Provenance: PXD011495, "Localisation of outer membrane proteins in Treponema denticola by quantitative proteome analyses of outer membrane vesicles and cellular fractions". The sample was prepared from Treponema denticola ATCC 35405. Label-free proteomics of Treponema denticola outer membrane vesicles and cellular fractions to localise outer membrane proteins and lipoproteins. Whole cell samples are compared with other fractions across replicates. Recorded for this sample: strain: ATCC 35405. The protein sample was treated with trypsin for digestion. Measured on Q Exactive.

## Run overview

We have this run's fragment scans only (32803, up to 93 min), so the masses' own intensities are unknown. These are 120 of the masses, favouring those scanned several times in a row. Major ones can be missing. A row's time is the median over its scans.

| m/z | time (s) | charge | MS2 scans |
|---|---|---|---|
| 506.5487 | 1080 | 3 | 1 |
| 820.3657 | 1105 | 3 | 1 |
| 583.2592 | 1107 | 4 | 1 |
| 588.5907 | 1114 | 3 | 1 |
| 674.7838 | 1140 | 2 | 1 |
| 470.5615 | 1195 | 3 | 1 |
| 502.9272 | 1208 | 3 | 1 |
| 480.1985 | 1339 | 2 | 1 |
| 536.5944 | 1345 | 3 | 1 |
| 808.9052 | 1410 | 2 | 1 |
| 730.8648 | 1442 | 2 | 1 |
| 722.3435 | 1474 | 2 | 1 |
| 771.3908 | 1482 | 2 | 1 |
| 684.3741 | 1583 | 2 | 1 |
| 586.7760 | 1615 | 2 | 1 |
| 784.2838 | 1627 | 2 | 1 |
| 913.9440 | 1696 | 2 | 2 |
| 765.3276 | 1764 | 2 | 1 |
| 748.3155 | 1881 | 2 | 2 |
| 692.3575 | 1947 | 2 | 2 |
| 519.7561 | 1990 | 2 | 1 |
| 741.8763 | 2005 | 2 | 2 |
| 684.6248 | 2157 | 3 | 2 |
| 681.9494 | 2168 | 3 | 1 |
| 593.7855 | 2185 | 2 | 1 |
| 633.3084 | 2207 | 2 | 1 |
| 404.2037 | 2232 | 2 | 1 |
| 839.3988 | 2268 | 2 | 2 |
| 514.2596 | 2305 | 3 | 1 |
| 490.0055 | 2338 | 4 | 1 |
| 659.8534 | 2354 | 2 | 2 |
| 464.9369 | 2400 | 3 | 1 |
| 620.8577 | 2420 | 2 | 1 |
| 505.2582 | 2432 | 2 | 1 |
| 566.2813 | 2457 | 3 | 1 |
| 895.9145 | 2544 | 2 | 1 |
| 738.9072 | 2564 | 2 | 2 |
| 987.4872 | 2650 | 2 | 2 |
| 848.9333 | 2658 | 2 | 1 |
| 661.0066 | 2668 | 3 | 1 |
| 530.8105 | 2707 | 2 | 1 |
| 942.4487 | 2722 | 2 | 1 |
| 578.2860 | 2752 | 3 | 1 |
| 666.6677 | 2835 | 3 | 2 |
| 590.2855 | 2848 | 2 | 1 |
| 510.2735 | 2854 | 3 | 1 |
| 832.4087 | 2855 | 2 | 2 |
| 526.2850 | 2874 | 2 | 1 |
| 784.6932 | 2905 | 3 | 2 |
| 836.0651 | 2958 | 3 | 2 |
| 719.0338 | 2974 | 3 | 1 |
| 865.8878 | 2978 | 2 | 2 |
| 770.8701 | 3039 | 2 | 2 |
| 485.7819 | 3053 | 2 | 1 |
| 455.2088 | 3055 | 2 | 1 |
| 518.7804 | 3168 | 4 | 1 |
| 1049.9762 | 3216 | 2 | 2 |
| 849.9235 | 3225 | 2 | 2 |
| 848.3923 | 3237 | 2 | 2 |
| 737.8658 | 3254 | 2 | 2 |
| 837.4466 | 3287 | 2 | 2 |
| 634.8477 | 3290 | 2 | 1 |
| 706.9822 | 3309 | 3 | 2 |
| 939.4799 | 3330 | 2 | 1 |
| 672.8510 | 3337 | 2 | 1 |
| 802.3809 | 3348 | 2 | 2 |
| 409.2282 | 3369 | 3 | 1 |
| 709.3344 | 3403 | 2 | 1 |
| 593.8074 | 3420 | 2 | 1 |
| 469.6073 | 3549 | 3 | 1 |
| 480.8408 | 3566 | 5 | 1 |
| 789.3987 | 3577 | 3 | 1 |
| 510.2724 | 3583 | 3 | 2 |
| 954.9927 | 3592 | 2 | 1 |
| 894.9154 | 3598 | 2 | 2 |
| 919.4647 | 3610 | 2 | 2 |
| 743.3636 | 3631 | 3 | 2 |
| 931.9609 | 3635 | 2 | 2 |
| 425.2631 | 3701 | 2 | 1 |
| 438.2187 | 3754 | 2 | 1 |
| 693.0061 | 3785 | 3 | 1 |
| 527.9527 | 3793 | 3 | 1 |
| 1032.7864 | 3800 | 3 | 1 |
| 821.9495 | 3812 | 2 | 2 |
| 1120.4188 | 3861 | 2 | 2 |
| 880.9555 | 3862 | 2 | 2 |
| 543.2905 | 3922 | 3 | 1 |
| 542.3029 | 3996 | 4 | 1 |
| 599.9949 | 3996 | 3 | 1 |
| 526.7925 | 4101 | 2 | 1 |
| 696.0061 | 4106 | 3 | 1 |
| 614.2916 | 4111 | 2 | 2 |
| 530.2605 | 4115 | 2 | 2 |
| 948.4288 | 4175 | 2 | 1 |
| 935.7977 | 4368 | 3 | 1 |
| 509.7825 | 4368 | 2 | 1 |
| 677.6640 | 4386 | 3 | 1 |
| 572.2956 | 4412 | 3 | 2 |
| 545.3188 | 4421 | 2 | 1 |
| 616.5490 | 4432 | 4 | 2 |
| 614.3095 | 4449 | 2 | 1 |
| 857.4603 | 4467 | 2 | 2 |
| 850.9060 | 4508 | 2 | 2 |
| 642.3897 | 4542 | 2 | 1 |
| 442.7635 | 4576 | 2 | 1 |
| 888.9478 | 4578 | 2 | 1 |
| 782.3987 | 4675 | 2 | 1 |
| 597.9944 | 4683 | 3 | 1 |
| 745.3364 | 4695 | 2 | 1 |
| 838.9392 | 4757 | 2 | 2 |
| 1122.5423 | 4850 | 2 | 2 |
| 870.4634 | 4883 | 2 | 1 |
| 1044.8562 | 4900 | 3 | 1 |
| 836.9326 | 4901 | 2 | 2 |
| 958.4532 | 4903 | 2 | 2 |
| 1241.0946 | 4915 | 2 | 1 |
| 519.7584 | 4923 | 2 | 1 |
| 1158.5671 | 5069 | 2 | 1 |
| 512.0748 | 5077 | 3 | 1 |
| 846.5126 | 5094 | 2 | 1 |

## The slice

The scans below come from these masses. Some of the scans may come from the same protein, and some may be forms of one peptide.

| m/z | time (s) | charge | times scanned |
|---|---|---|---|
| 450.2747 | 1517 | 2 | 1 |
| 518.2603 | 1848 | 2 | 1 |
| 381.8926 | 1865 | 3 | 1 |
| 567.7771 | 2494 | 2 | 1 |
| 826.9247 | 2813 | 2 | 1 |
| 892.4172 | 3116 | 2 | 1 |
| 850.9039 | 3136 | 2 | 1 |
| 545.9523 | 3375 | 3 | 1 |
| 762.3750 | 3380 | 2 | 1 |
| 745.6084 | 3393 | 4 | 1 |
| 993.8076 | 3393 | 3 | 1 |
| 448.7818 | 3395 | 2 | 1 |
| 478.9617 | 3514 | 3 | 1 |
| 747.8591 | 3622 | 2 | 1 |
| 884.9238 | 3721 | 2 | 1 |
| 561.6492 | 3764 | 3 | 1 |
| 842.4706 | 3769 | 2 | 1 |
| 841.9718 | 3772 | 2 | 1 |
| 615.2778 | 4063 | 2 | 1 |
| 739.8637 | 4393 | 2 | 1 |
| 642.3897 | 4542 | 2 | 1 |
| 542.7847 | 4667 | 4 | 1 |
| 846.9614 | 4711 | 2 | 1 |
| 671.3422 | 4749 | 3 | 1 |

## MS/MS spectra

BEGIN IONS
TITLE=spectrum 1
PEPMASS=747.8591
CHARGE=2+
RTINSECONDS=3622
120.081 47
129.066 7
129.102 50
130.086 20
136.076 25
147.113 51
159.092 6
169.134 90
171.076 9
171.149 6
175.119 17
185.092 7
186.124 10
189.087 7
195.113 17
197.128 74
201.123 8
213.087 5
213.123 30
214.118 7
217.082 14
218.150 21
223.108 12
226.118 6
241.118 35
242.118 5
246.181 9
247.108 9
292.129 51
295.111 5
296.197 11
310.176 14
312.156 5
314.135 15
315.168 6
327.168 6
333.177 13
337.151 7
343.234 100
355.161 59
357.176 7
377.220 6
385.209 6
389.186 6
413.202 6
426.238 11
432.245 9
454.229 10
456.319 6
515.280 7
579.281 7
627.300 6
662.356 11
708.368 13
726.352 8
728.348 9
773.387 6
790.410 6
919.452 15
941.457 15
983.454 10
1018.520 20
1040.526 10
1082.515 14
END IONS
Candidates, best first: {"TDPVVEQFM[Oxidation]VDAK": 0.99}
What each peak is: 355.161 is y6-NH3++, 147.113 is y1, 129.102 is y1-H2O, 120.081 is imm(F), 218.150 is y2, 130.086 is y1-NH3, 1018.520 is y9-CH4SO, 314.135 is b3, 919.452 is y8-CH4SO, 217.082 is b2, 1082.515 is y9, 333.177 is y3, 296.197 is PVV internal, 662.356 is y6-CH4SO, 983.454 is y8, 432.245 is y4, 201.123 is y2-NH3, 726.352 is y6, 357.176 is VEQ internal, 579.281 is y5, 515.280 is y5-CH4SO, 189.087 is a2, 385.209 is a4, 790.410 is y7-CH4SO, 315.168 is y3-H2O, 413.202 is b4, 312.156 is DPV internal

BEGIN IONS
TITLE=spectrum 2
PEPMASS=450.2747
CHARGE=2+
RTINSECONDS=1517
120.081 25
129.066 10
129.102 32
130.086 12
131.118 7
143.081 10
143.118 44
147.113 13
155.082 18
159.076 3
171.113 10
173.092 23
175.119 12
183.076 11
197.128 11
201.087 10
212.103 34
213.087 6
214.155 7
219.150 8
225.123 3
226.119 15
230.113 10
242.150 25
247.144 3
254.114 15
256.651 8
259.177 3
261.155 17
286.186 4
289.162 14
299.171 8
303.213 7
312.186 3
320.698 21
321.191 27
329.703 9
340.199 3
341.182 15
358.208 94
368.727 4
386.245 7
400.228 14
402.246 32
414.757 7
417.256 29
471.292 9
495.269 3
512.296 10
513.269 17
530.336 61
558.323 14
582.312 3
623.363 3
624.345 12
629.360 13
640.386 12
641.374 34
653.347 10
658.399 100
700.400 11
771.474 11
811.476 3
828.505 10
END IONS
Candidates, best first: {"AGIQLNRK": 0.99}
What each peak is: 658.399 is y5, 530.336 is y4, 641.374 is y5-NH3, 129.102 is y1-H2O, 417.256 is y3, 321.191 is y5-NH3++, 242.150 is b3, 400.228 is y3-NH3, 147.113 is y1, 130.086 is y1-NH3, 512.296 is QLNR internal, 828.505 is y7, 129.066 is b2, 329.703 is y5++, 299.171 is GIQ internal, 414.757 is y7++, 386.245 is y6++, 303.213 is y2, 214.155 is a3, 286.186 is y2-NH3, 811.476 is y7-NH3

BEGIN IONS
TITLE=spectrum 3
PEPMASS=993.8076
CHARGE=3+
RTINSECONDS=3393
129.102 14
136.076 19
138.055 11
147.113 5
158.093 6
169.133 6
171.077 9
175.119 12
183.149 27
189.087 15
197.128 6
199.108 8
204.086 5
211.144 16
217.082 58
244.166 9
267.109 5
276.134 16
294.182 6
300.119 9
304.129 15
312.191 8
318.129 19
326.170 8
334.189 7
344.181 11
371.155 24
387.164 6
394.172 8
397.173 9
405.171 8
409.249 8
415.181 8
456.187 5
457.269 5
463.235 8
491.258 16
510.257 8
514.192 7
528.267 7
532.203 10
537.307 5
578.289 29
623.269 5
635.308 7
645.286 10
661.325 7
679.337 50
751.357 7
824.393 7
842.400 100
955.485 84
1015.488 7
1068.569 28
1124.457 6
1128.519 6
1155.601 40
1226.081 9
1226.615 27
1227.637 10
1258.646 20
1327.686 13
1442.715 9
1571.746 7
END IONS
Candidates, best first: {"TDTPLPVHEC[Carbamidomethyl]KEEDTASIIYTSGTTGR with an M+1 precursor": 0.99}
What each peak is: 842.400 is y8, 955.485 is y9, 217.082 is b2, 679.337 is y7, 1155.601 is y11, 578.289 is y6, 1068.569 is y10, 183.149 is PL-CO internal, 136.076 is imm(Y), 318.129 is b3, 211.144 is PL internal, 491.258 is y5, 189.087 is a2, 1327.686 is y13, 175.119 is y1, 1226.081 is y22++, 300.119 is b3-H2O, 1442.715 is y14, 397.173 is b4-H2O, 199.108 is TP internal, 312.191 is TPL internal, 415.181 is b4, 510.257 is b5-H2O, 334.189 is PVH internal, 1571.746 is y15, 751.357 is PVHEC[Carbamidomethyl]K internal, 528.267 is b5, 661.325 is y7-H2O, 824.393 is y8-H2O, 197.128 is PV internal, 158.093 is y1-NH3, 169.133 is PV-CO internal, 294.182 is TPL-H2O internal, 267.109 is HE internal

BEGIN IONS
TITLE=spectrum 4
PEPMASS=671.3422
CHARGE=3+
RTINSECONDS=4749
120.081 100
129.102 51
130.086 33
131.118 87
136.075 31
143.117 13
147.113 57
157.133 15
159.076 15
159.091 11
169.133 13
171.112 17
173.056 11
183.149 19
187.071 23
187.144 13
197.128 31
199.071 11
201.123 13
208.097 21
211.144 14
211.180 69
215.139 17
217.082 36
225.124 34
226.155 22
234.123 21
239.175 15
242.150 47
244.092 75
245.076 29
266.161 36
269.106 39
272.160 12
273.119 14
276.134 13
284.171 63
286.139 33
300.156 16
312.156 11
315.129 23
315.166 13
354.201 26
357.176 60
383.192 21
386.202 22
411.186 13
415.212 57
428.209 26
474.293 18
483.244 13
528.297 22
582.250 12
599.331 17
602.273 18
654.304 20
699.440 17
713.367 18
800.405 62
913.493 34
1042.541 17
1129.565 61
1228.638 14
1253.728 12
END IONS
Candidates, best first: {"LQDAIGDAVSEISNAIMHK": 0.99}
What each peak is: 244.092 is GDA internal, 284.171 is y2, 800.405 is y7, 1129.565 is y10, 357.176 is b3, 147.113 is y1, 415.212 is y3, 129.102 is y1-H2O, 242.150 is b2, 266.161 is y2-H2O, 225.124 is b2-NH3, 913.493 is y8, 286.139 is IGD internal, 130.086 is y1-NH3, 428.209 is b4, 315.129 is QDA internal, 528.297 is y4, 386.202 is ISNA internal, 713.367 is y6, 1042.541 is y9, 599.331 is y5, 300.156 is DAI internal, 1228.638 is y11, 273.119 is SNA internal, 411.186 is b4-NH3, 315.166 is ISN internal

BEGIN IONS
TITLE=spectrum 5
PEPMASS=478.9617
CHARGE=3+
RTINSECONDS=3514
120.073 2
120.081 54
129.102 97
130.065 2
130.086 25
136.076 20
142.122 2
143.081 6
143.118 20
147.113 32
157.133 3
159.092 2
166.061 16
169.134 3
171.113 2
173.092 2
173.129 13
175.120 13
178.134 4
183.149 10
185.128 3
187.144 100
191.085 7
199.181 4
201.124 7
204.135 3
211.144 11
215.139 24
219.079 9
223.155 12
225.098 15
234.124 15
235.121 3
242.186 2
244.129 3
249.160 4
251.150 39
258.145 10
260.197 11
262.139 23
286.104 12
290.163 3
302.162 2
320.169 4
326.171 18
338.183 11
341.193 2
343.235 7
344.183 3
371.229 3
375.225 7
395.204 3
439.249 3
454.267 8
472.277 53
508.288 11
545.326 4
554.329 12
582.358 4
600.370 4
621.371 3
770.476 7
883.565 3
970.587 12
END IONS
Candidates, best first: {"TLLHSLGIKPLDK": 0.99}
What each peak is: 187.144 is a2, 129.102 is y1-H2O, 472.277 is y4, 147.113 is y1, 130.086 is y1-NH3, 215.139 is b2, 262.139 is y2, 326.171 is PLD internal, 970.587 is y9, 554.329 is y10++, 338.183 is LHS internal, 258.145 is SLG internal, 454.267 is y4-H2O, 770.476 is y7, 375.225 is y3, 600.370 is y5, 582.358 is y5-H2O, 320.169 is LHS-H2O internal, 545.326 is y10-H2O++, 244.129 is y2-H2O, 371.229 is SLGI internal, 395.204 is HSLG internal, 883.565 is y8

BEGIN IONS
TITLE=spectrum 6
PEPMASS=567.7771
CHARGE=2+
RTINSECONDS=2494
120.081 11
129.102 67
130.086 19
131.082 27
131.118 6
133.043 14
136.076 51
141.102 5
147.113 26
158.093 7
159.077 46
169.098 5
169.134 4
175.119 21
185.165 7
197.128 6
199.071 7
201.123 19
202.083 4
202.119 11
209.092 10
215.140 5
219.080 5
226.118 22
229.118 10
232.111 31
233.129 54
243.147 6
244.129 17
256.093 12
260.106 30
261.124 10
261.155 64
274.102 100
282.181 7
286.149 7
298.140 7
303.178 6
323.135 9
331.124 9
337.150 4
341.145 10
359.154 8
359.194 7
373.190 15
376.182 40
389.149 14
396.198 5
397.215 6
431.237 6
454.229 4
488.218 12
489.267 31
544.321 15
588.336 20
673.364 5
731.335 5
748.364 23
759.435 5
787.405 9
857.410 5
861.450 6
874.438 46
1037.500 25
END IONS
Candidates, best first: {"TGDLC[Carbamidomethyl]VIDNK": 0.99}
What each peak is: 274.102 is b3, 129.102 is y1-H2O, 261.155 is y2, 159.077 is b2, 376.182 is y3, 489.267 is y4, 131.082 is a2, 147.113 is y1, 748.364 is y6, 588.336 is y5, 130.086 is y1-NH3, 244.129 is y2-NH3, 373.190 is LC[Carbamidomethyl]V internal, 133.043 is imm(C(cam)), 389.149 is DLC[Carbamidomethyl] internal, 256.093 is b3-H2O, 488.218 is DLC[Carbamidomethyl]V internal, 359.154 is y3-NH3, 861.450 is y7, 243.147 is y2-H2O, 731.335 is y6-NH3

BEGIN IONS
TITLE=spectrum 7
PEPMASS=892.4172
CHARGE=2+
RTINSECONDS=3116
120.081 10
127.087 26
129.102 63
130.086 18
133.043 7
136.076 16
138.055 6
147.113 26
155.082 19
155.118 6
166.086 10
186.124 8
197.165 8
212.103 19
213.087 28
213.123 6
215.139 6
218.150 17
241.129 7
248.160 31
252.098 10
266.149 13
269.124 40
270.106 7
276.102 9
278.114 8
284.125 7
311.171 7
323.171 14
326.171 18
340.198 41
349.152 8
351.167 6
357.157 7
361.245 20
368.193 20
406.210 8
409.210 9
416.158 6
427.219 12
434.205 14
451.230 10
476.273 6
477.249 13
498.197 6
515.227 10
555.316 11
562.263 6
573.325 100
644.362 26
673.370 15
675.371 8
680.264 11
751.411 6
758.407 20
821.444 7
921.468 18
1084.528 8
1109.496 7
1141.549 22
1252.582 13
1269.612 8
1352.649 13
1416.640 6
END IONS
Candidates, best first: {"GPNVM[Oxidation]QGYYNAPDLTK": 0.99}
What each peak is: 573.325 is y5, 129.102 is y1-H2O, 340.198 is a4, 269.124 is b3, 248.160 is y2, 213.087 is PD internal, 644.362 is y6, 127.087 is a2, 147.113 is y1, 1141.549 is y10, 758.407 is y7, 361.245 is y3, 368.193 is b4, 155.082 is b2, 212.103 is PN internal, 130.086 is y1-NH3, 326.171 is PDL internal, 921.468 is y8, 136.076 is imm(Y), 1352.649 is y12-CH4SO, 1252.582 is y11-NH3, 427.219 is PDLT internal, 555.316 is y5-H2O, 252.098 is b3-NH3, 515.227 is b5, 451.230 is b5-CH4SO, 276.102 is M[Oxidation]Q internal, 1084.528 is y9, 1269.612 is y11, 278.114 is YN internal, 349.152 is QGY internal, 311.171 is PNV internal, 241.129 is a3, 284.125 is APD internal, 351.167 is b4-NH3, 215.139 is LT internal, 498.197 is b5-NH3, 476.273 is y4, 1416.640 is y12

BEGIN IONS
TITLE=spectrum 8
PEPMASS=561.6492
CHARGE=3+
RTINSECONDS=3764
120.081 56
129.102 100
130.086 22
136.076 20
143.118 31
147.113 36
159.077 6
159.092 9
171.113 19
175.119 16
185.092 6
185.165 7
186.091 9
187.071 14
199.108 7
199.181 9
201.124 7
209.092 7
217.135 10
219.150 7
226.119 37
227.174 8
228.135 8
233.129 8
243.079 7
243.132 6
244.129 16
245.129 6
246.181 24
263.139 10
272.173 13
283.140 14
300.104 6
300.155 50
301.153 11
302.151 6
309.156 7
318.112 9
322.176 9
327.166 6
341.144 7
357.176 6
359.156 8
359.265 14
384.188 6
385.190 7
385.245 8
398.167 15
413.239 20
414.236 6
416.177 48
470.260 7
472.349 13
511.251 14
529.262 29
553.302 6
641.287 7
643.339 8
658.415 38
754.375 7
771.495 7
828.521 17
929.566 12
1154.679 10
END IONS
Candidates, best first: {"IGDKDPQTGIGELLVK": 0.99}
What each peak is: 129.102 is y1-H2O, 300.155 is IGE internal, 416.177 is GDKD internal, 658.415 is y6, 147.113 is y1, 143.118 is a2, 529.262 is b5, 246.181 is y2, 130.086 is y1-NH3, 413.239 is IGEL internal, 171.113 is b2, 828.521 is y8, 359.265 is y3, 511.251 is b5-H2O, 472.349 is y4, 929.566 is y9, 301.153 is GDK internal, 1154.679 is y11, 228.135 is GIG internal, 359.156 is DKD internal, 771.495 is y7, 754.375 is b7, 199.108 is b4-NH3++, 341.144 is DPQ internal, 309.156 is PQT-H2O internal, 327.166 is PQT internal, 414.236 is b4, 357.176 is GIGE internal, 384.188 is PQTG internal

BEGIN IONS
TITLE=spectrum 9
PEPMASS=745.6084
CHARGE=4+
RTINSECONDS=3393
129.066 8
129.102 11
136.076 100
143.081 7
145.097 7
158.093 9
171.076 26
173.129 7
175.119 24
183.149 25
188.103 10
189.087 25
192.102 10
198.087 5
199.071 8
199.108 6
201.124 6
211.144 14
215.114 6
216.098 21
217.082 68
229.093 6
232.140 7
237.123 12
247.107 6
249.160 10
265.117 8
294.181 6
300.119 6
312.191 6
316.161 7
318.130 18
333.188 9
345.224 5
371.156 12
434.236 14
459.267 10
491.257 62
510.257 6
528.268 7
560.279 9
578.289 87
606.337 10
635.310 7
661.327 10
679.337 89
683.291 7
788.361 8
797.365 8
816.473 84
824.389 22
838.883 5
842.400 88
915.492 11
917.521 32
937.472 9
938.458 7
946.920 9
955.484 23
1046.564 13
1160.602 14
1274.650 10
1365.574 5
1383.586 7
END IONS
Candidates, best first: {"TDTPLPVHEC[Carbamidomethyl]KEEDTASIIYTSGTTGR with an M+1 precursor": 0.90}
What each peak is: 136.076 is imm(Y), 679.337 is y7, 842.400 is y8, 578.289 is y6, 217.082 is b2, 491.257 is y5, 189.087 is a2, 183.149 is PL-CO internal, 175.119 is y1, 955.484 is y9, 824.389 is y8-H2O, 318.130 is b3, 211.144 is PL internal, 434.236 is y4, 237.123 is YT-CO internal, 661.327 is y7-H2O, 560.279 is y6-H2O, 158.093 is y1-NH3, 937.472 is y9-H2O, 333.188 is y3, 946.920 is b17-H2O++, 199.071 is b2-H2O, 265.117 is YT internal, 316.161 is y3-NH3, 232.140 is y2, 938.458 is y9-NH3, 173.129 is SI-CO internal, 528.268 is b5, 312.191 is TPL internal, 510.257 is b5-H2O, 294.181 is TPL-H2O internal, 215.114 is y2-NH3, 300.119 is b3-H2O, 247.107 is YT-H2O internal, 199.108 is TP internal, 201.124 is SI internal

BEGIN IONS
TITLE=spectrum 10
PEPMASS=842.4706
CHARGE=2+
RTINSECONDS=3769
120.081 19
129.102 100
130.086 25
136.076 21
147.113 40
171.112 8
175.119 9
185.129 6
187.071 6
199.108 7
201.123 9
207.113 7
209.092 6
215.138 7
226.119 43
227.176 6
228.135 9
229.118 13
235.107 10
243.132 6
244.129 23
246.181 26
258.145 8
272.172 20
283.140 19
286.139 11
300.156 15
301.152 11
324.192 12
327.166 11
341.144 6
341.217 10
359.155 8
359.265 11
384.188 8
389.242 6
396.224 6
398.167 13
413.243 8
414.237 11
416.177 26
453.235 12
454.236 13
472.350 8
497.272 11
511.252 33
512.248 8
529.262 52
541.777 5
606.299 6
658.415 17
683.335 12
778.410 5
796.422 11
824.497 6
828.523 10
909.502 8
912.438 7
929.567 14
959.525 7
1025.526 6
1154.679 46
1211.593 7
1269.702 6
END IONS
Candidates, best first: {"IGDKDPQTGIGELLVK with an M+1 precursor": 0.99}
What each peak is: 129.102 is y1-H2O, 529.262 is b5, 1154.679 is y11, 147.113 is y1, 511.252 is b5-H2O, 246.181 is y2, 416.177 is GDKD internal, 130.086 is y1-NH3, 658.415 is y6, 300.156 is IGE internal, 929.567 is y9, 327.166 is PQT internal, 414.237 is b4, 359.265 is y3, 286.139 is b3, 497.272 is PQTGI internal, 301.152 is GDK internal, 828.523 is y8, 228.135 is GIG internal, 171.112 is b2, 472.350 is y4, 359.155 is DKD internal, 413.243 is IGEL internal, 384.188 is PQTG internal, 258.145 is a3, 1211.593 is b12, 912.438 is b9, 1269.702 is y12, 341.144 is DPQ internal, 1025.526 is b10, 396.224 is b4-H2O, 606.299 is b12++, 541.777 is b11++

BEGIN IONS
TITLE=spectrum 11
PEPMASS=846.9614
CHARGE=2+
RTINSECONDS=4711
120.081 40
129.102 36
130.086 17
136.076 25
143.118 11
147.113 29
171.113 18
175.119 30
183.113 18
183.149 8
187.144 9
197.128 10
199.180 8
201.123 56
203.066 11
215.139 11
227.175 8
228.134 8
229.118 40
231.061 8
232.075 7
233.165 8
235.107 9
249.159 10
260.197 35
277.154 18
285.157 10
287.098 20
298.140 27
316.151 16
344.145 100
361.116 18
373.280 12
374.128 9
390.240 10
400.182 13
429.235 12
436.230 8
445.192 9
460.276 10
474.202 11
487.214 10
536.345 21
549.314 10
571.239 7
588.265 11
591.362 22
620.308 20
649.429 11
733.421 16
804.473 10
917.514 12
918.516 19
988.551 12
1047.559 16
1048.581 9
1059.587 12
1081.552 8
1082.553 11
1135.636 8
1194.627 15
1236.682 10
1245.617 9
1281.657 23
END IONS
Candidates, best first: {"LGIQSFENAALLNFR": 0.95}
What each peak is: 120.081 is imm(F), 175.119 is y1, 1281.657 is y11, 918.516 is y8, 171.113 is b2, 1047.559 is y9, 1194.627 is y10, 143.118 is a2, 804.473 is y7, 549.314 is y4, 436.230 is y3
Probable second peptide in the scan: IDDITSDGNILYILK/2 at m/z 846.96, with 147.113 is y1, 229.118 is b2, 260.197 is y2, 344.145 is b3, 373.280 is y3, 536.345 is y4, 649.429 is y5, 1135.636 is y10, 1236.682 is y11

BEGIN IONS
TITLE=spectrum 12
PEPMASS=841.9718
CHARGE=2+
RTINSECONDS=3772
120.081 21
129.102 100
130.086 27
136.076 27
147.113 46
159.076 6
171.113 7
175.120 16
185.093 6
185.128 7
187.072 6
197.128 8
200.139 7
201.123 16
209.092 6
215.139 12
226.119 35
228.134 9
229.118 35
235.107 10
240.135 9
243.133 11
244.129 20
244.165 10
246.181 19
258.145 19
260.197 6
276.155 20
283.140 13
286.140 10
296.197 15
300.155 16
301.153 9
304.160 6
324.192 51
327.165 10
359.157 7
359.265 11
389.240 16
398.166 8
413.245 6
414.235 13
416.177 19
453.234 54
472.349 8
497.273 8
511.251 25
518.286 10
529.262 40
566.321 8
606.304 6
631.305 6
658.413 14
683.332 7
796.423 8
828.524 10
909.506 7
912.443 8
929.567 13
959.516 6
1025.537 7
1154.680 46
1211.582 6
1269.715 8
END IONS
The same neutral mass as scan 8, in a different charge state and at about the same time. Recurring here: scan 8's y1, y2, y3, y4, y6, y8, y9 and y11.
Candidates, best first: {"IGDKDPQTGIGELLVK": 0.99}
What each peak is: 129.102 is y1-H2O, 1154.680 is y11, 147.113 is y1, 529.262 is b5, 130.086 is y1-NH3, 511.251 is b5-H2O, 258.145 is a3, 416.177 is GDKD internal, 246.181 is y2, 300.155 is IGE internal, 658.413 is y6, 414.235 is b4, 929.567 is y9, 359.265 is y3, 828.524 is y8, 327.165 is PQT internal, 286.140 is b3, 228.134 is GIG internal, 301.153 is GDK internal, 472.349 is y4, 497.273 is PQTGI internal, 1269.715 is y12, 912.443 is b9, 171.113 is b2, 359.157 is DKD internal, 1211.582 is b12, 606.304 is b12++

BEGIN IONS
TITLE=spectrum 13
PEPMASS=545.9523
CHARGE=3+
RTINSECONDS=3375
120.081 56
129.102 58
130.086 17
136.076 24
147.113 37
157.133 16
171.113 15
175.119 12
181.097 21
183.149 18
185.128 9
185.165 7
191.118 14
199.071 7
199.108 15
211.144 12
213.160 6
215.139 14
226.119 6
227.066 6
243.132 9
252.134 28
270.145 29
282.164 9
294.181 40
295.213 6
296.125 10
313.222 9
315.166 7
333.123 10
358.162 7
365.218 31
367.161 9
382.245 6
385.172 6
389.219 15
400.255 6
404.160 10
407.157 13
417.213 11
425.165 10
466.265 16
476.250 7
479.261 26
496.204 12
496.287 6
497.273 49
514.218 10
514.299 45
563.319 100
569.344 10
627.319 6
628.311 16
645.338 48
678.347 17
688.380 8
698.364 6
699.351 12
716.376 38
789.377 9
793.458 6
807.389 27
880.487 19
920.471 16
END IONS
Candidates, best first: {"KALSNMAIEDPTAFK": 0.99}
What each peak is: 563.319 is y5, 129.102 is y1-H2O, 120.081 is imm(F), 497.273 is b5-NH3, 645.338 is b6, 514.299 is b5, 294.181 is y2, 716.376 is b7, 147.113 is y1, 365.218 is y3, 270.145 is PTA internal, 252.134 is PTA-H2O internal, 807.389 is y7, 181.097 is PT-H2O internal, 678.347 is y6, 130.086 is y1-NH3, 920.471 is y8, 628.311 is b6-NH3, 466.265 is y4, 157.133 is AL-CO internal, 171.113 is PT-CO internal, 199.108 is PT internal, 215.139 is IE-CO internal, 699.351 is b7-NH3, 417.213 is PTAF internal, 404.160 is SNMA internal, 333.123 is SNM internal, 282.164 is y5++, 243.132 is IE internal, 789.377 is y7-H2O, 313.222 is b3, 185.128 is AL internal, 688.380 is a7, 315.166 is LSN internal, 358.162 is IED internal, 698.364 is b7-H2O, 385.172 is DPTA internal, 295.213 is b3-H2O, 496.287 is b5-H2O, 400.255 is b4, 382.245 is b4-H2O

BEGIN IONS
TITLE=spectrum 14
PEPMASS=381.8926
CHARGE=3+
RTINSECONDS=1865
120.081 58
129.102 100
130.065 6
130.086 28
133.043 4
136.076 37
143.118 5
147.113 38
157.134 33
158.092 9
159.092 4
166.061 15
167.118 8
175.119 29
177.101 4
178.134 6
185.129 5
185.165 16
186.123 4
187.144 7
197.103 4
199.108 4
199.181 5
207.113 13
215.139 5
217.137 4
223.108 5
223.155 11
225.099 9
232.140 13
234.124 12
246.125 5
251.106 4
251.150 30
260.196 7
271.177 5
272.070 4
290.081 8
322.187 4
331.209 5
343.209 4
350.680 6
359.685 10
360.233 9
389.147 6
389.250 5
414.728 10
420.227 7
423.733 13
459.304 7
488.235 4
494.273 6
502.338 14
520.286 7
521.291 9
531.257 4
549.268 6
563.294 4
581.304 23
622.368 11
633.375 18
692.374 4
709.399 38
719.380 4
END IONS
Candidates, best first: {"ALLHSYVGRK": 0.98}
What each peak is: 129.102 is y1-H2O, 709.399 is y6, 147.113 is y1, 136.076 is imm(Y), 157.134 is a2, 130.086 is y1-NH3, 423.733 is y7++, 622.368 is y5, 414.728 is y7-H2O++, 360.233 is y3, 167.118 is b2-H2O, 459.304 is y4, 185.129 is b2, 692.374 is y6-NH3, 343.209 is y3-NH3

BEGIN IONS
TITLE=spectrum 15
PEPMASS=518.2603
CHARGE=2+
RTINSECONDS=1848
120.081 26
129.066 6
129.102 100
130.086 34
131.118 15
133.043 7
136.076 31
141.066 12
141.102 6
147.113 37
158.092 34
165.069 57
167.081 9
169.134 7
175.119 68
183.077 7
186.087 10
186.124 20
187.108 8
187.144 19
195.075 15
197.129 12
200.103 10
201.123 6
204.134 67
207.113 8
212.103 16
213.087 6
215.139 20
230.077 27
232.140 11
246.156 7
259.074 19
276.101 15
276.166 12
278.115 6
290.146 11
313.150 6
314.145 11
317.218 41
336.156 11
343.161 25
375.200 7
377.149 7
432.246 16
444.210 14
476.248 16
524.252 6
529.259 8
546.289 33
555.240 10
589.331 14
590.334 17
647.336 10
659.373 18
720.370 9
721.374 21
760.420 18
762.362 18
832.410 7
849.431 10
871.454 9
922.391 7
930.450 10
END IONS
Candidates, best first: {"M[Oxidation]QTINDLGK": 0.99}
What each peak is: 129.102 is y1-H2O, 204.134 is y2, 317.218 is y3, 147.113 is y1, 130.086 is y1-NH3, 546.289 is y5, 343.161 is IND internal, 186.124 is y2-H2O, 259.074 is b2-NH3, 659.373 is y6, 760.420 is y7, 212.103 is b2-CH4SO, 432.246 is y4, 276.101 is b2, 444.210 is TIND internal, 871.454 is y8-NH3, 529.259 is y5-NH3, 187.108 is y2-NH3, 377.149 is b3, 313.150 is b3-CH4SO

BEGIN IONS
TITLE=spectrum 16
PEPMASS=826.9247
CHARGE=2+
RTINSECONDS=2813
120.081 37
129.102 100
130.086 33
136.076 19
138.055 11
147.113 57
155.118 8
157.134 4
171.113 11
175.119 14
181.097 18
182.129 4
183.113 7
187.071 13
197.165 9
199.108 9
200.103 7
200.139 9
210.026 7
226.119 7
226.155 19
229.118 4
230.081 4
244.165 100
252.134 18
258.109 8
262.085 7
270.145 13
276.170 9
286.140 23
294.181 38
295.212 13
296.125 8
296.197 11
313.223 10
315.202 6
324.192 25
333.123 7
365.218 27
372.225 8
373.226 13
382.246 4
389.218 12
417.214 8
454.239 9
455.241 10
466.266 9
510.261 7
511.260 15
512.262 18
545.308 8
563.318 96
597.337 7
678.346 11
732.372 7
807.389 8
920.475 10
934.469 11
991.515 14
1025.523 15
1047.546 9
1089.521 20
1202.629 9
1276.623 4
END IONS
Candidates, best first: {"KALSNM[Oxidation]AIEDPTAFK with an M+1 precursor": 0.99}
What each peak is: 129.102 is y1-H2O, 563.318 is y5, 147.113 is y1, 294.181 is y2, 120.081 is imm(F), 130.086 is y1-NH3, 365.218 is y3, 1089.521 is b10, 181.097 is PT-H2O internal, 252.134 is PTA-H2O internal, 1025.523 is b10-CH4SO, 991.515 is y9, 270.145 is PTA internal, 295.212 is b3-H2O, 171.113 is PT-CO internal, 678.346 is y6, 296.197 is b3-NH3, 313.223 is b3, 920.475 is y8, 200.139 is b2, 276.170 is y2-H2O, 199.108 is PT internal, 466.266 is y4, 807.389 is y7, 417.214 is PTAF internal, 545.308 is y5-H2O, 262.085 is NM[Oxidation] internal, 597.337 is b6-CH4SO, 732.372 is b7, 183.113 is b2-NH3, 333.123 is NM[Oxidation]A internal, 182.129 is b2-H2O, 382.246 is b4-H2O

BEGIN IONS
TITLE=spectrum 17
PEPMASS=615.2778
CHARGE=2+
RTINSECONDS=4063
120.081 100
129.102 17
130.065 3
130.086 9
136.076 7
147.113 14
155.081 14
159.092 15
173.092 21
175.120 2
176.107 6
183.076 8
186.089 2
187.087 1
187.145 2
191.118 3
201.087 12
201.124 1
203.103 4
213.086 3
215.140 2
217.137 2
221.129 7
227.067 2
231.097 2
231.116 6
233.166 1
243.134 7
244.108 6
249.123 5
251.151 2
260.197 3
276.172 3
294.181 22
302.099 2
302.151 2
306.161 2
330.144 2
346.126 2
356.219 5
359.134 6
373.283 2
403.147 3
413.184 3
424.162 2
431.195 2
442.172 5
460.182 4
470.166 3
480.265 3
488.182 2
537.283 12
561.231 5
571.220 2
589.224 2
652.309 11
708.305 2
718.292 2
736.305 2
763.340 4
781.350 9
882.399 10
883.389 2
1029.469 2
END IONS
Candidates, best first: {"EAFTEDGWFK": 0.99}
What each peak is: 120.081 is imm(F), 294.181 is y2, 173.092 is a2, 129.102 is y1-H2O, 159.092 is imm(W), 147.113 is y1, 537.283 is y4, 201.087 is b2, 652.309 is y5, 882.399 is y7, 130.086 is y1-NH3, 781.350 is y6, 183.076 is b2-H2O, 221.129 is FT-CO internal, 359.134 is DGW internal, 244.108 is GW internal, 249.123 is FT internal, 763.340 is y6-H2O, 203.103 is TE-CO internal, 213.086 is TE-H2O internal, 276.172 is y2-H2O, 403.147 is TEDG internal, 480.265 is y3, 1029.469 is y8, 330.144 is b3-H2O, 302.099 is EDG internal, 346.126 is TED internal, 431.195 is b4-H2O, 231.097 is TE internal

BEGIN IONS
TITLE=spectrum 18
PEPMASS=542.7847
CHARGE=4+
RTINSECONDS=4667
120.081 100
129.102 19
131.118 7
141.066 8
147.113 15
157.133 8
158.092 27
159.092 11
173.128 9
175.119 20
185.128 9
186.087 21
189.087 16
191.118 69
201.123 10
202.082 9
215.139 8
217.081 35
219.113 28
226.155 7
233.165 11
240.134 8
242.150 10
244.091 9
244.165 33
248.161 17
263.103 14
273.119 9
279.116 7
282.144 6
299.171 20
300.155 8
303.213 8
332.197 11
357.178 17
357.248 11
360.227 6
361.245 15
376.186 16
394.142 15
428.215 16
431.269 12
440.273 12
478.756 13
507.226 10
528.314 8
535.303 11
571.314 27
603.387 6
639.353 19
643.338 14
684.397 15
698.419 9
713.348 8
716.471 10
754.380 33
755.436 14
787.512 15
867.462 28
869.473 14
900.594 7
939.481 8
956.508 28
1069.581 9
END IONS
Compared with scan 4, this peptide measures about 156.10 Da heavier. Shared peaks include that scan's b2, b3 and b4. Shifted by that mass: that scan's y1 to 303.213 (y2 here), y2 to 440.273 (y3 here), y3 to 571.314 (y4 here), y4 to 684.397 (y5 here), y5 to 755.436 (y6 here).
Candidates, best first: {"LQDAIGDAVSEISNAIMHKR": 0.99}
What each peak is: 956.508 is y8, 158.092 is y1-NH3, 571.314 is y4, 175.119 is y1, 299.171 is NAI internal, 357.178 is b3, 428.215 is b4, 684.397 is y5, 869.473 is y7, 755.436 is y6, 643.338 is y11++, 478.756 is y8++, 440.273 is y3, 535.303 is y9++, 242.150 is b2, 244.091 is GDA internal, 273.119 is SNA internal, 1069.581 is y9, 713.348 is b7, 300.155 is DAI internal, 303.213 is y2, 939.481 is y8-NH3
Probable second peptide in the scan: AFIDFMLTK/2 at m/z 543.29, with 147.113 is y1, 219.113 is b2, 248.161 is y2, 332.197 is b3, 361.245 is y3, 639.353 is y5, 754.380 is y6, 867.462 is y7

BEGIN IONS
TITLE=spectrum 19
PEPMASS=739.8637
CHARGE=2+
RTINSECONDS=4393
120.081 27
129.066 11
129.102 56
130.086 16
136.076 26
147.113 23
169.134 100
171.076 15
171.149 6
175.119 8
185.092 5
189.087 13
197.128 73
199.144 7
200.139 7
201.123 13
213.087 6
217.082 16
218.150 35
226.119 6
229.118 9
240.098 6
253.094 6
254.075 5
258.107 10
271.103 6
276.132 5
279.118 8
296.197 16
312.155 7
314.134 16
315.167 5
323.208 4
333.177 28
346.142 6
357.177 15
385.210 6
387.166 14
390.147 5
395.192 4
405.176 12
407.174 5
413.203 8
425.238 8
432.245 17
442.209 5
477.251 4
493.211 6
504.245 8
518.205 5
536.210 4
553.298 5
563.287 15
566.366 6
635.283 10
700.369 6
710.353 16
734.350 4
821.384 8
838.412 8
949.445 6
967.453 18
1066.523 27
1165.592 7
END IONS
Compared with scan 1, the neutral mass is about 15.99 Da lighter. The peaks in common include that scan's b2, b3, b4, y1, y2, y3 and y4. Moved by the same mass: scan 1's y5 to 563.287, y6 to 710.353, y8 to 967.453, y9 to 1066.523.
Candidates, best first: {"TDPVVEQFMVDAK": 0.99}
What each peak is: 129.102 is y1-H2O, 218.150 is y2, 333.177 is y3, 1066.523 is y9, 120.081 is imm(F), 147.113 is y1, 967.453 is y8, 432.245 is y4, 710.353 is y6, 130.086 is y1-NH3, 314.134 is b3, 217.082 is b2, 296.197 is PVV internal, 563.287 is y5, 357.177 is VEQ internal, 387.166 is EQF-H2O internal, 201.123 is y2-NH3, 189.087 is a2, 405.176 is EQF internal, 821.384 is y7-NH3, 425.238 is PVVE internal, 413.203 is b4, 504.245 is VEQF internal, 838.412 is y7, 200.139 is y2-H2O, 1165.592 is y10, 312.155 is DPV internal, 385.210 is a4, 346.142 is MVD internal, 700.369 is PVVEQF internal, 949.445 is y8-H2O, 493.211 is FMVD internal, 553.298 is PVVEQ internal, 315.167 is y3-H2O, 407.174 is QFM internal, 395.192 is b4-H2O

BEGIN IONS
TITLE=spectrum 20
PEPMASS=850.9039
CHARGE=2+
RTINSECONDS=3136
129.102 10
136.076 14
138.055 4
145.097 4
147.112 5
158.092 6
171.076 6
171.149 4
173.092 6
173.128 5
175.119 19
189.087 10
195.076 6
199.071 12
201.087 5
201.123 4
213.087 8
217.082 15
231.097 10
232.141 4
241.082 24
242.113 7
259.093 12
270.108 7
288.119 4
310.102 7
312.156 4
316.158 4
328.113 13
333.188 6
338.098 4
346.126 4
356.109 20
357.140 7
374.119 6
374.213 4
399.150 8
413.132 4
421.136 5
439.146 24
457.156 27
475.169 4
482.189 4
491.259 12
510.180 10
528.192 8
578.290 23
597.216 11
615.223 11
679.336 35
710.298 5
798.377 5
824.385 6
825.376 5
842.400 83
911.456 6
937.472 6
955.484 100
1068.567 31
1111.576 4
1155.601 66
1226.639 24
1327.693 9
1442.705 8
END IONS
Candidates, best first: {"EEDTASIIYTSGTTGR": 0.99}
What each peak is: 955.484 is y9, 842.400 is y8, 1155.601 is y11, 679.336 is y7, 1068.567 is y10, 457.156 is b4-H2O, 241.082 is b2-H2O, 1226.639 is y12, 578.290 is y6, 356.109 is b3-H2O, 175.119 is y1, 217.082 is DT internal, 136.076 is imm(Y), 199.071 is DT-H2O internal, 491.259 is y5, 259.093 is b2, 615.223 is b6-H2O, 189.087 is TS internal, 231.097 is a2, 1327.693 is y13, 1442.705 is y14, 528.192 is b5-H2O, 270.108 is DTA-H2O internal, 937.472 is y9-H2O, 824.385 is y8-H2O, 374.119 is b3, 173.092 is TA internal, 333.188 is y3, 171.076 is TS-H2O internal, 158.092 is y1-NH3, 825.376 is y8-NH3, 173.128 is SI-CO internal, 201.123 is SI internal, 475.169 is b4, 346.126 is a3, 232.141 is y2, 288.119 is DTA internal, 145.097 is TA-CO internal

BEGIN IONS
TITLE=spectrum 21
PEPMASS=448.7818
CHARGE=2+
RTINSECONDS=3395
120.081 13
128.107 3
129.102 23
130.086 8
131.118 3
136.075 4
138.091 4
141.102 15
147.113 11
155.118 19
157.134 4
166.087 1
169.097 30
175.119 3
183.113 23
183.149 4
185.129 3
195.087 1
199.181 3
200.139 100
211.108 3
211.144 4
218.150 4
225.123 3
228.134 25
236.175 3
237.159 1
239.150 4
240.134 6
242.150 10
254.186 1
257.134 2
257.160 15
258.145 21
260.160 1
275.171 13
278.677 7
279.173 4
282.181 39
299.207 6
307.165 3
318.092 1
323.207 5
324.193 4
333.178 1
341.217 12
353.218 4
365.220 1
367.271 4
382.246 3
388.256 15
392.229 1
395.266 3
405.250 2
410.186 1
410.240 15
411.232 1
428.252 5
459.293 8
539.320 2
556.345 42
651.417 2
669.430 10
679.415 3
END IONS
Candidates, best first: {"NLLPALQK": 0.99}
What each peak is: 200.139 is a2, 556.345 is y5, 282.181 is LPA internal, 169.097 is PA internal, 228.134 is b2, 129.102 is y1-H2O, 258.145 is y2-NH3, 141.102 is PA-CO internal, 388.256 is y3, 257.160 is y2-H2O, 410.240 is PALQ internal, 275.171 is y2, 341.217 is b3, 147.113 is y1, 669.430 is y6, 242.150 is LQ internal, 459.293 is y4, 130.086 is y1-NH3, 278.677 is y5++, 323.207 is b3-H2O, 211.144 is LP internal, 183.149 is LP-CO internal, 324.193 is b3-NH3, 157.134 is AL-CO internal, 211.108 is b2-NH3, 185.129 is AL internal, 395.266 is LLPA internal, 539.320 is y5-NH3

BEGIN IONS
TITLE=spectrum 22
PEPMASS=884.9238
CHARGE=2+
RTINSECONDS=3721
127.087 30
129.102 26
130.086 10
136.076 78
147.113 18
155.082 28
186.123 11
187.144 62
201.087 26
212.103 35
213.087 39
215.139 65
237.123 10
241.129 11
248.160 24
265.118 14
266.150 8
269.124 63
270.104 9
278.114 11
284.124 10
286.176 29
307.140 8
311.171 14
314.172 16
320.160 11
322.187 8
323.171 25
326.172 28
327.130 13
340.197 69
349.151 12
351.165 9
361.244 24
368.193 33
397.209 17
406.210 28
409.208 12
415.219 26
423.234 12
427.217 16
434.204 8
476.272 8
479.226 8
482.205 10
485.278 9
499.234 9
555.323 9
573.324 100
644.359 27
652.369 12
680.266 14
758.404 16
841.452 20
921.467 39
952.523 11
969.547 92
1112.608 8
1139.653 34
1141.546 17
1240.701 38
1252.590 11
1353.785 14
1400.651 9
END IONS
Candidates, best first: {"GPNVMQGYYNAPDLTK with an M+1 precursor": 0.99}
What each peak is: 573.324 is y5, 136.076 is imm(Y), 340.197 is a4, 269.124 is b3, 921.467 is y8, 368.193 is b4, 127.087 is a2, 155.082 is b2, 326.172 is PDL internal, 644.359 is y6, 129.102 is y1-H2O, 248.160 is y2, 361.244 is y3, 147.113 is y1, 397.209 is APDL internal, 1141.546 is y10, 427.217 is PDLT internal, 758.404 is y7, 311.171 is PNV internal, 349.151 is QGY internal, 1252.590 is y11-NH3, 241.129 is a3, 482.205 is b5-NH3, 284.124 is APD internal, 130.086 is y1-NH3, 1400.651 is y12, 499.234 is b5, 351.165 is b4-NH3, 476.272 is y4

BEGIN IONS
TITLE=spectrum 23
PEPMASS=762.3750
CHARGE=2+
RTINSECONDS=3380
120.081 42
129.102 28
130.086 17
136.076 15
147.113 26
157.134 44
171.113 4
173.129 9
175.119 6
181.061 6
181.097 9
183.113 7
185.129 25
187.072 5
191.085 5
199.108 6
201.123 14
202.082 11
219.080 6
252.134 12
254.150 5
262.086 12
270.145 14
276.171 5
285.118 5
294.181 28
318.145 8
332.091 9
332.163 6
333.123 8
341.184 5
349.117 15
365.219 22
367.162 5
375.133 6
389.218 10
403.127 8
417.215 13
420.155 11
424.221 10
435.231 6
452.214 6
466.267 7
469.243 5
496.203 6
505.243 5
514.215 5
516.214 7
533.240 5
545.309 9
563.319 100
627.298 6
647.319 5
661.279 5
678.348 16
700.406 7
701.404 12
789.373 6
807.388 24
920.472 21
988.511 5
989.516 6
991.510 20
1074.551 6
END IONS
Against scan 13, this peptide measures about 112.10 Da lighter. The peaks in common include that scan's y1, y2, y3, y4, y5, y6, y7 and y8. Shifted by that mass: scan 13's b6 to 533.240 (b5 here).
Candidates, best first: {"ALSNM[Oxidation]AIEDPTAFK": 0.99}
What each peak is: 563.319 is y5, 157.134 is a2, 120.081 is imm(F), 129.102 is y1-H2O, 294.181 is y2, 147.113 is y1, 185.129 is b2, 807.388 is y7, 365.219 is y3, 920.472 is y8, 991.510 is y9, 130.086 is y1-NH3, 678.348 is y6, 349.117 is SNM[Oxidation] internal, 201.123 is LS internal, 270.145 is PTA internal, 417.215 is PTAF internal, 252.134 is PTA-H2O internal, 262.086 is NM[Oxidation] internal, 202.082 is SN internal, 420.155 is SNM[Oxidation]A internal, 545.309 is y5-H2O, 173.129 is LS-CO internal, 181.097 is PT-H2O internal, 333.123 is NM[Oxidation]A internal, 516.214 is b5-NH3, 466.267 is y4, 183.113 is LS-H2O internal, 219.080 is M[Oxidation]A internal, 199.108 is PT internal, 1074.551 is y10-CH4SO, 789.373 is y7-H2O, 332.163 is M[Oxidation]AI internal, 276.171 is y2-H2O, 505.243 is a5, 469.243 is b5-CH4SO, 533.240 is b5, 254.150 is b3-H2O, 191.085 is M[Oxidation]A-CO internal, 171.113 is PT-CO internal

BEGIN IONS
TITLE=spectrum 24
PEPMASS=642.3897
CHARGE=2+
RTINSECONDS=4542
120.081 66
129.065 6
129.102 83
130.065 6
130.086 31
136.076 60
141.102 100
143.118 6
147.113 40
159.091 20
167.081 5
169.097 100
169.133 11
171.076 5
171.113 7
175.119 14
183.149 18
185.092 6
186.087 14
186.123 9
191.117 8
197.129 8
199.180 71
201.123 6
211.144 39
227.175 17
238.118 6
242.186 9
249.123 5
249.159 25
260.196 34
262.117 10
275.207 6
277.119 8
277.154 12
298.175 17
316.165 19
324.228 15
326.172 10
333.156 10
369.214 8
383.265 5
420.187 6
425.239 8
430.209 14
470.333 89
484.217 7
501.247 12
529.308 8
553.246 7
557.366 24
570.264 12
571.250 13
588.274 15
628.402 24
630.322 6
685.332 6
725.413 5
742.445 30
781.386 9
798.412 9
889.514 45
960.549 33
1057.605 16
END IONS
Candidates, best first: {"ILPAFNASPLIK": 0.99}
What each peak is: 169.097 is PA internal, 141.102 is PA-CO internal, 470.333 is y4, 129.102 is y1-H2O, 199.180 is a2, 120.081 is imm(F), 889.514 is y8, 147.113 is y1, 211.144 is LP internal, 260.196 is y2, 960.549 is y9, 130.086 is y1-NH3, 742.445 is y7, 557.366 is y5, 628.402 is y6, 316.165 is PAF internal, 183.149 is LP-CO internal, 298.175 is SPL internal, 227.175 is b2, 1057.605 is y10, 324.228 is b3, 588.274 is PAFNAS internal, 430.209 is PAFN internal, 186.087 is NA internal, 501.247 is PAFNA internal, 262.117 is FN internal, 333.156 is AFN internal, 242.186 is y2-H2O, 529.308 is y10++, 369.214 is ASPL internal, 420.187 is FNAS internal, 185.092 is SP internal, 725.413 is y7-NH3, 167.081 is SP-H2O internal

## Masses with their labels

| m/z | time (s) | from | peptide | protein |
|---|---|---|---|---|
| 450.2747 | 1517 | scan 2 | AGIQLNRK | rplT |
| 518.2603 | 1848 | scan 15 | M[Oxidation]QTINDLGK | AMP-binding enzyme family protein (Q73KN1) |
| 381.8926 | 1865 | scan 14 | ALLHSYVGRK | rplT |
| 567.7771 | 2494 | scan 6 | TGDLC[Carbamidomethyl]VIDNK | AMP-binding enzyme family protein (Q73KN1) |
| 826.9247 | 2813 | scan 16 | KALSNM[Oxidation]AIEDPTAFK with an M+1 precursor | rplT |
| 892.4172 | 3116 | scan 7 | GPNVM[Oxidation]QGYYNAPDLTK | AMP-binding enzyme family protein (Q73KN1) |
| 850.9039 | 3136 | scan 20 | EEDTASIIYTSGTTGR | AMP-binding enzyme family protein (Q73KN1) |
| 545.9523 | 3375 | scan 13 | KALSNMAIEDPTAFK | rplT |
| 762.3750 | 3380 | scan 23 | ALSNM[Oxidation]AIEDPTAFK | rplT |
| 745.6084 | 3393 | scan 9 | TDTPLPVHEC[Carbamidomethyl]KEEDTASIIYTSGTTGR with an M+1 precursor | AMP-binding enzyme family protein (Q73KN1) |
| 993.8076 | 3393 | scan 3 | TDTPLPVHEC[Carbamidomethyl]KEEDTASIIYTSGTTGR with an M+1 precursor | AMP-binding enzyme family protein (Q73KN1) |
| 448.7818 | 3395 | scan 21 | NLLPALQK | AMP-binding enzyme family protein (Q73KN1) |
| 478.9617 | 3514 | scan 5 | TLLHSLGIKPLDK | AMP-binding enzyme family protein (Q73KN1) |
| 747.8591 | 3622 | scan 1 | TDPVVEQFM[Oxidation]VDAK | AMP-binding enzyme family protein (Q73KN1) |
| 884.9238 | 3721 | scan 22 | GPNVMQGYYNAPDLTK with an M+1 precursor | AMP-binding enzyme family protein (Q73KN1) |
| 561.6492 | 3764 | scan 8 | IGDKDPQTGIGELLVK | AMP-binding enzyme family protein (Q73KN1) |
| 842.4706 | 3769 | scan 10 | IGDKDPQTGIGELLVK with an M+1 precursor | AMP-binding enzyme family protein (Q73KN1) |
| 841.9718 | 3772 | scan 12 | IGDKDPQTGIGELLVK | AMP-binding enzyme family protein (Q73KN1) |
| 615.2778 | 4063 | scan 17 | EAFTEDGWFK | AMP-binding enzyme family protein (Q73KN1) |
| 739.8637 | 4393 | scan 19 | TDPVVEQFMVDAK | AMP-binding enzyme family protein (Q73KN1) |
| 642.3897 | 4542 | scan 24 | ILPAFNASPLIK | AMP-binding enzyme family protein (Q73KN1) |
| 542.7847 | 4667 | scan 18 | LQDAIGDAVSEISNAIMHKR | AMP-binding enzyme family protein (Q73KN1) |
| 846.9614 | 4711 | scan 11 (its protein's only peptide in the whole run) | LGIQSFENAALLNFR | PIN domain protein (Q73R13) (rests on one peptide) |
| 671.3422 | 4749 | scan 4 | LQDAIGDAVSEISNAIMHK | AMP-binding enzyme family protein (Q73KN1) |

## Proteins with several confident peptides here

- Scans 1, 3, 4, 5, 6, 7, 8, 9, 10, 12, 15, 17, 18, 19, 20, 21, 22 and 24: 13 peptides of AMP-binding enzyme family protein (TDE_2186, Q73KN1). These scans cover residues 1-9, 51-63, 146-172, 239-246, 267-278, 316-328, 368-419 and 474-493 of its 551 residues.
- Scans 2, 13, 14, 16 and 23: 4 peptides of Large ribosomal subunit protein bL20 (rplT, Q73KR3). These scans cover residues 42-51 and 86-107 of its 119 residues.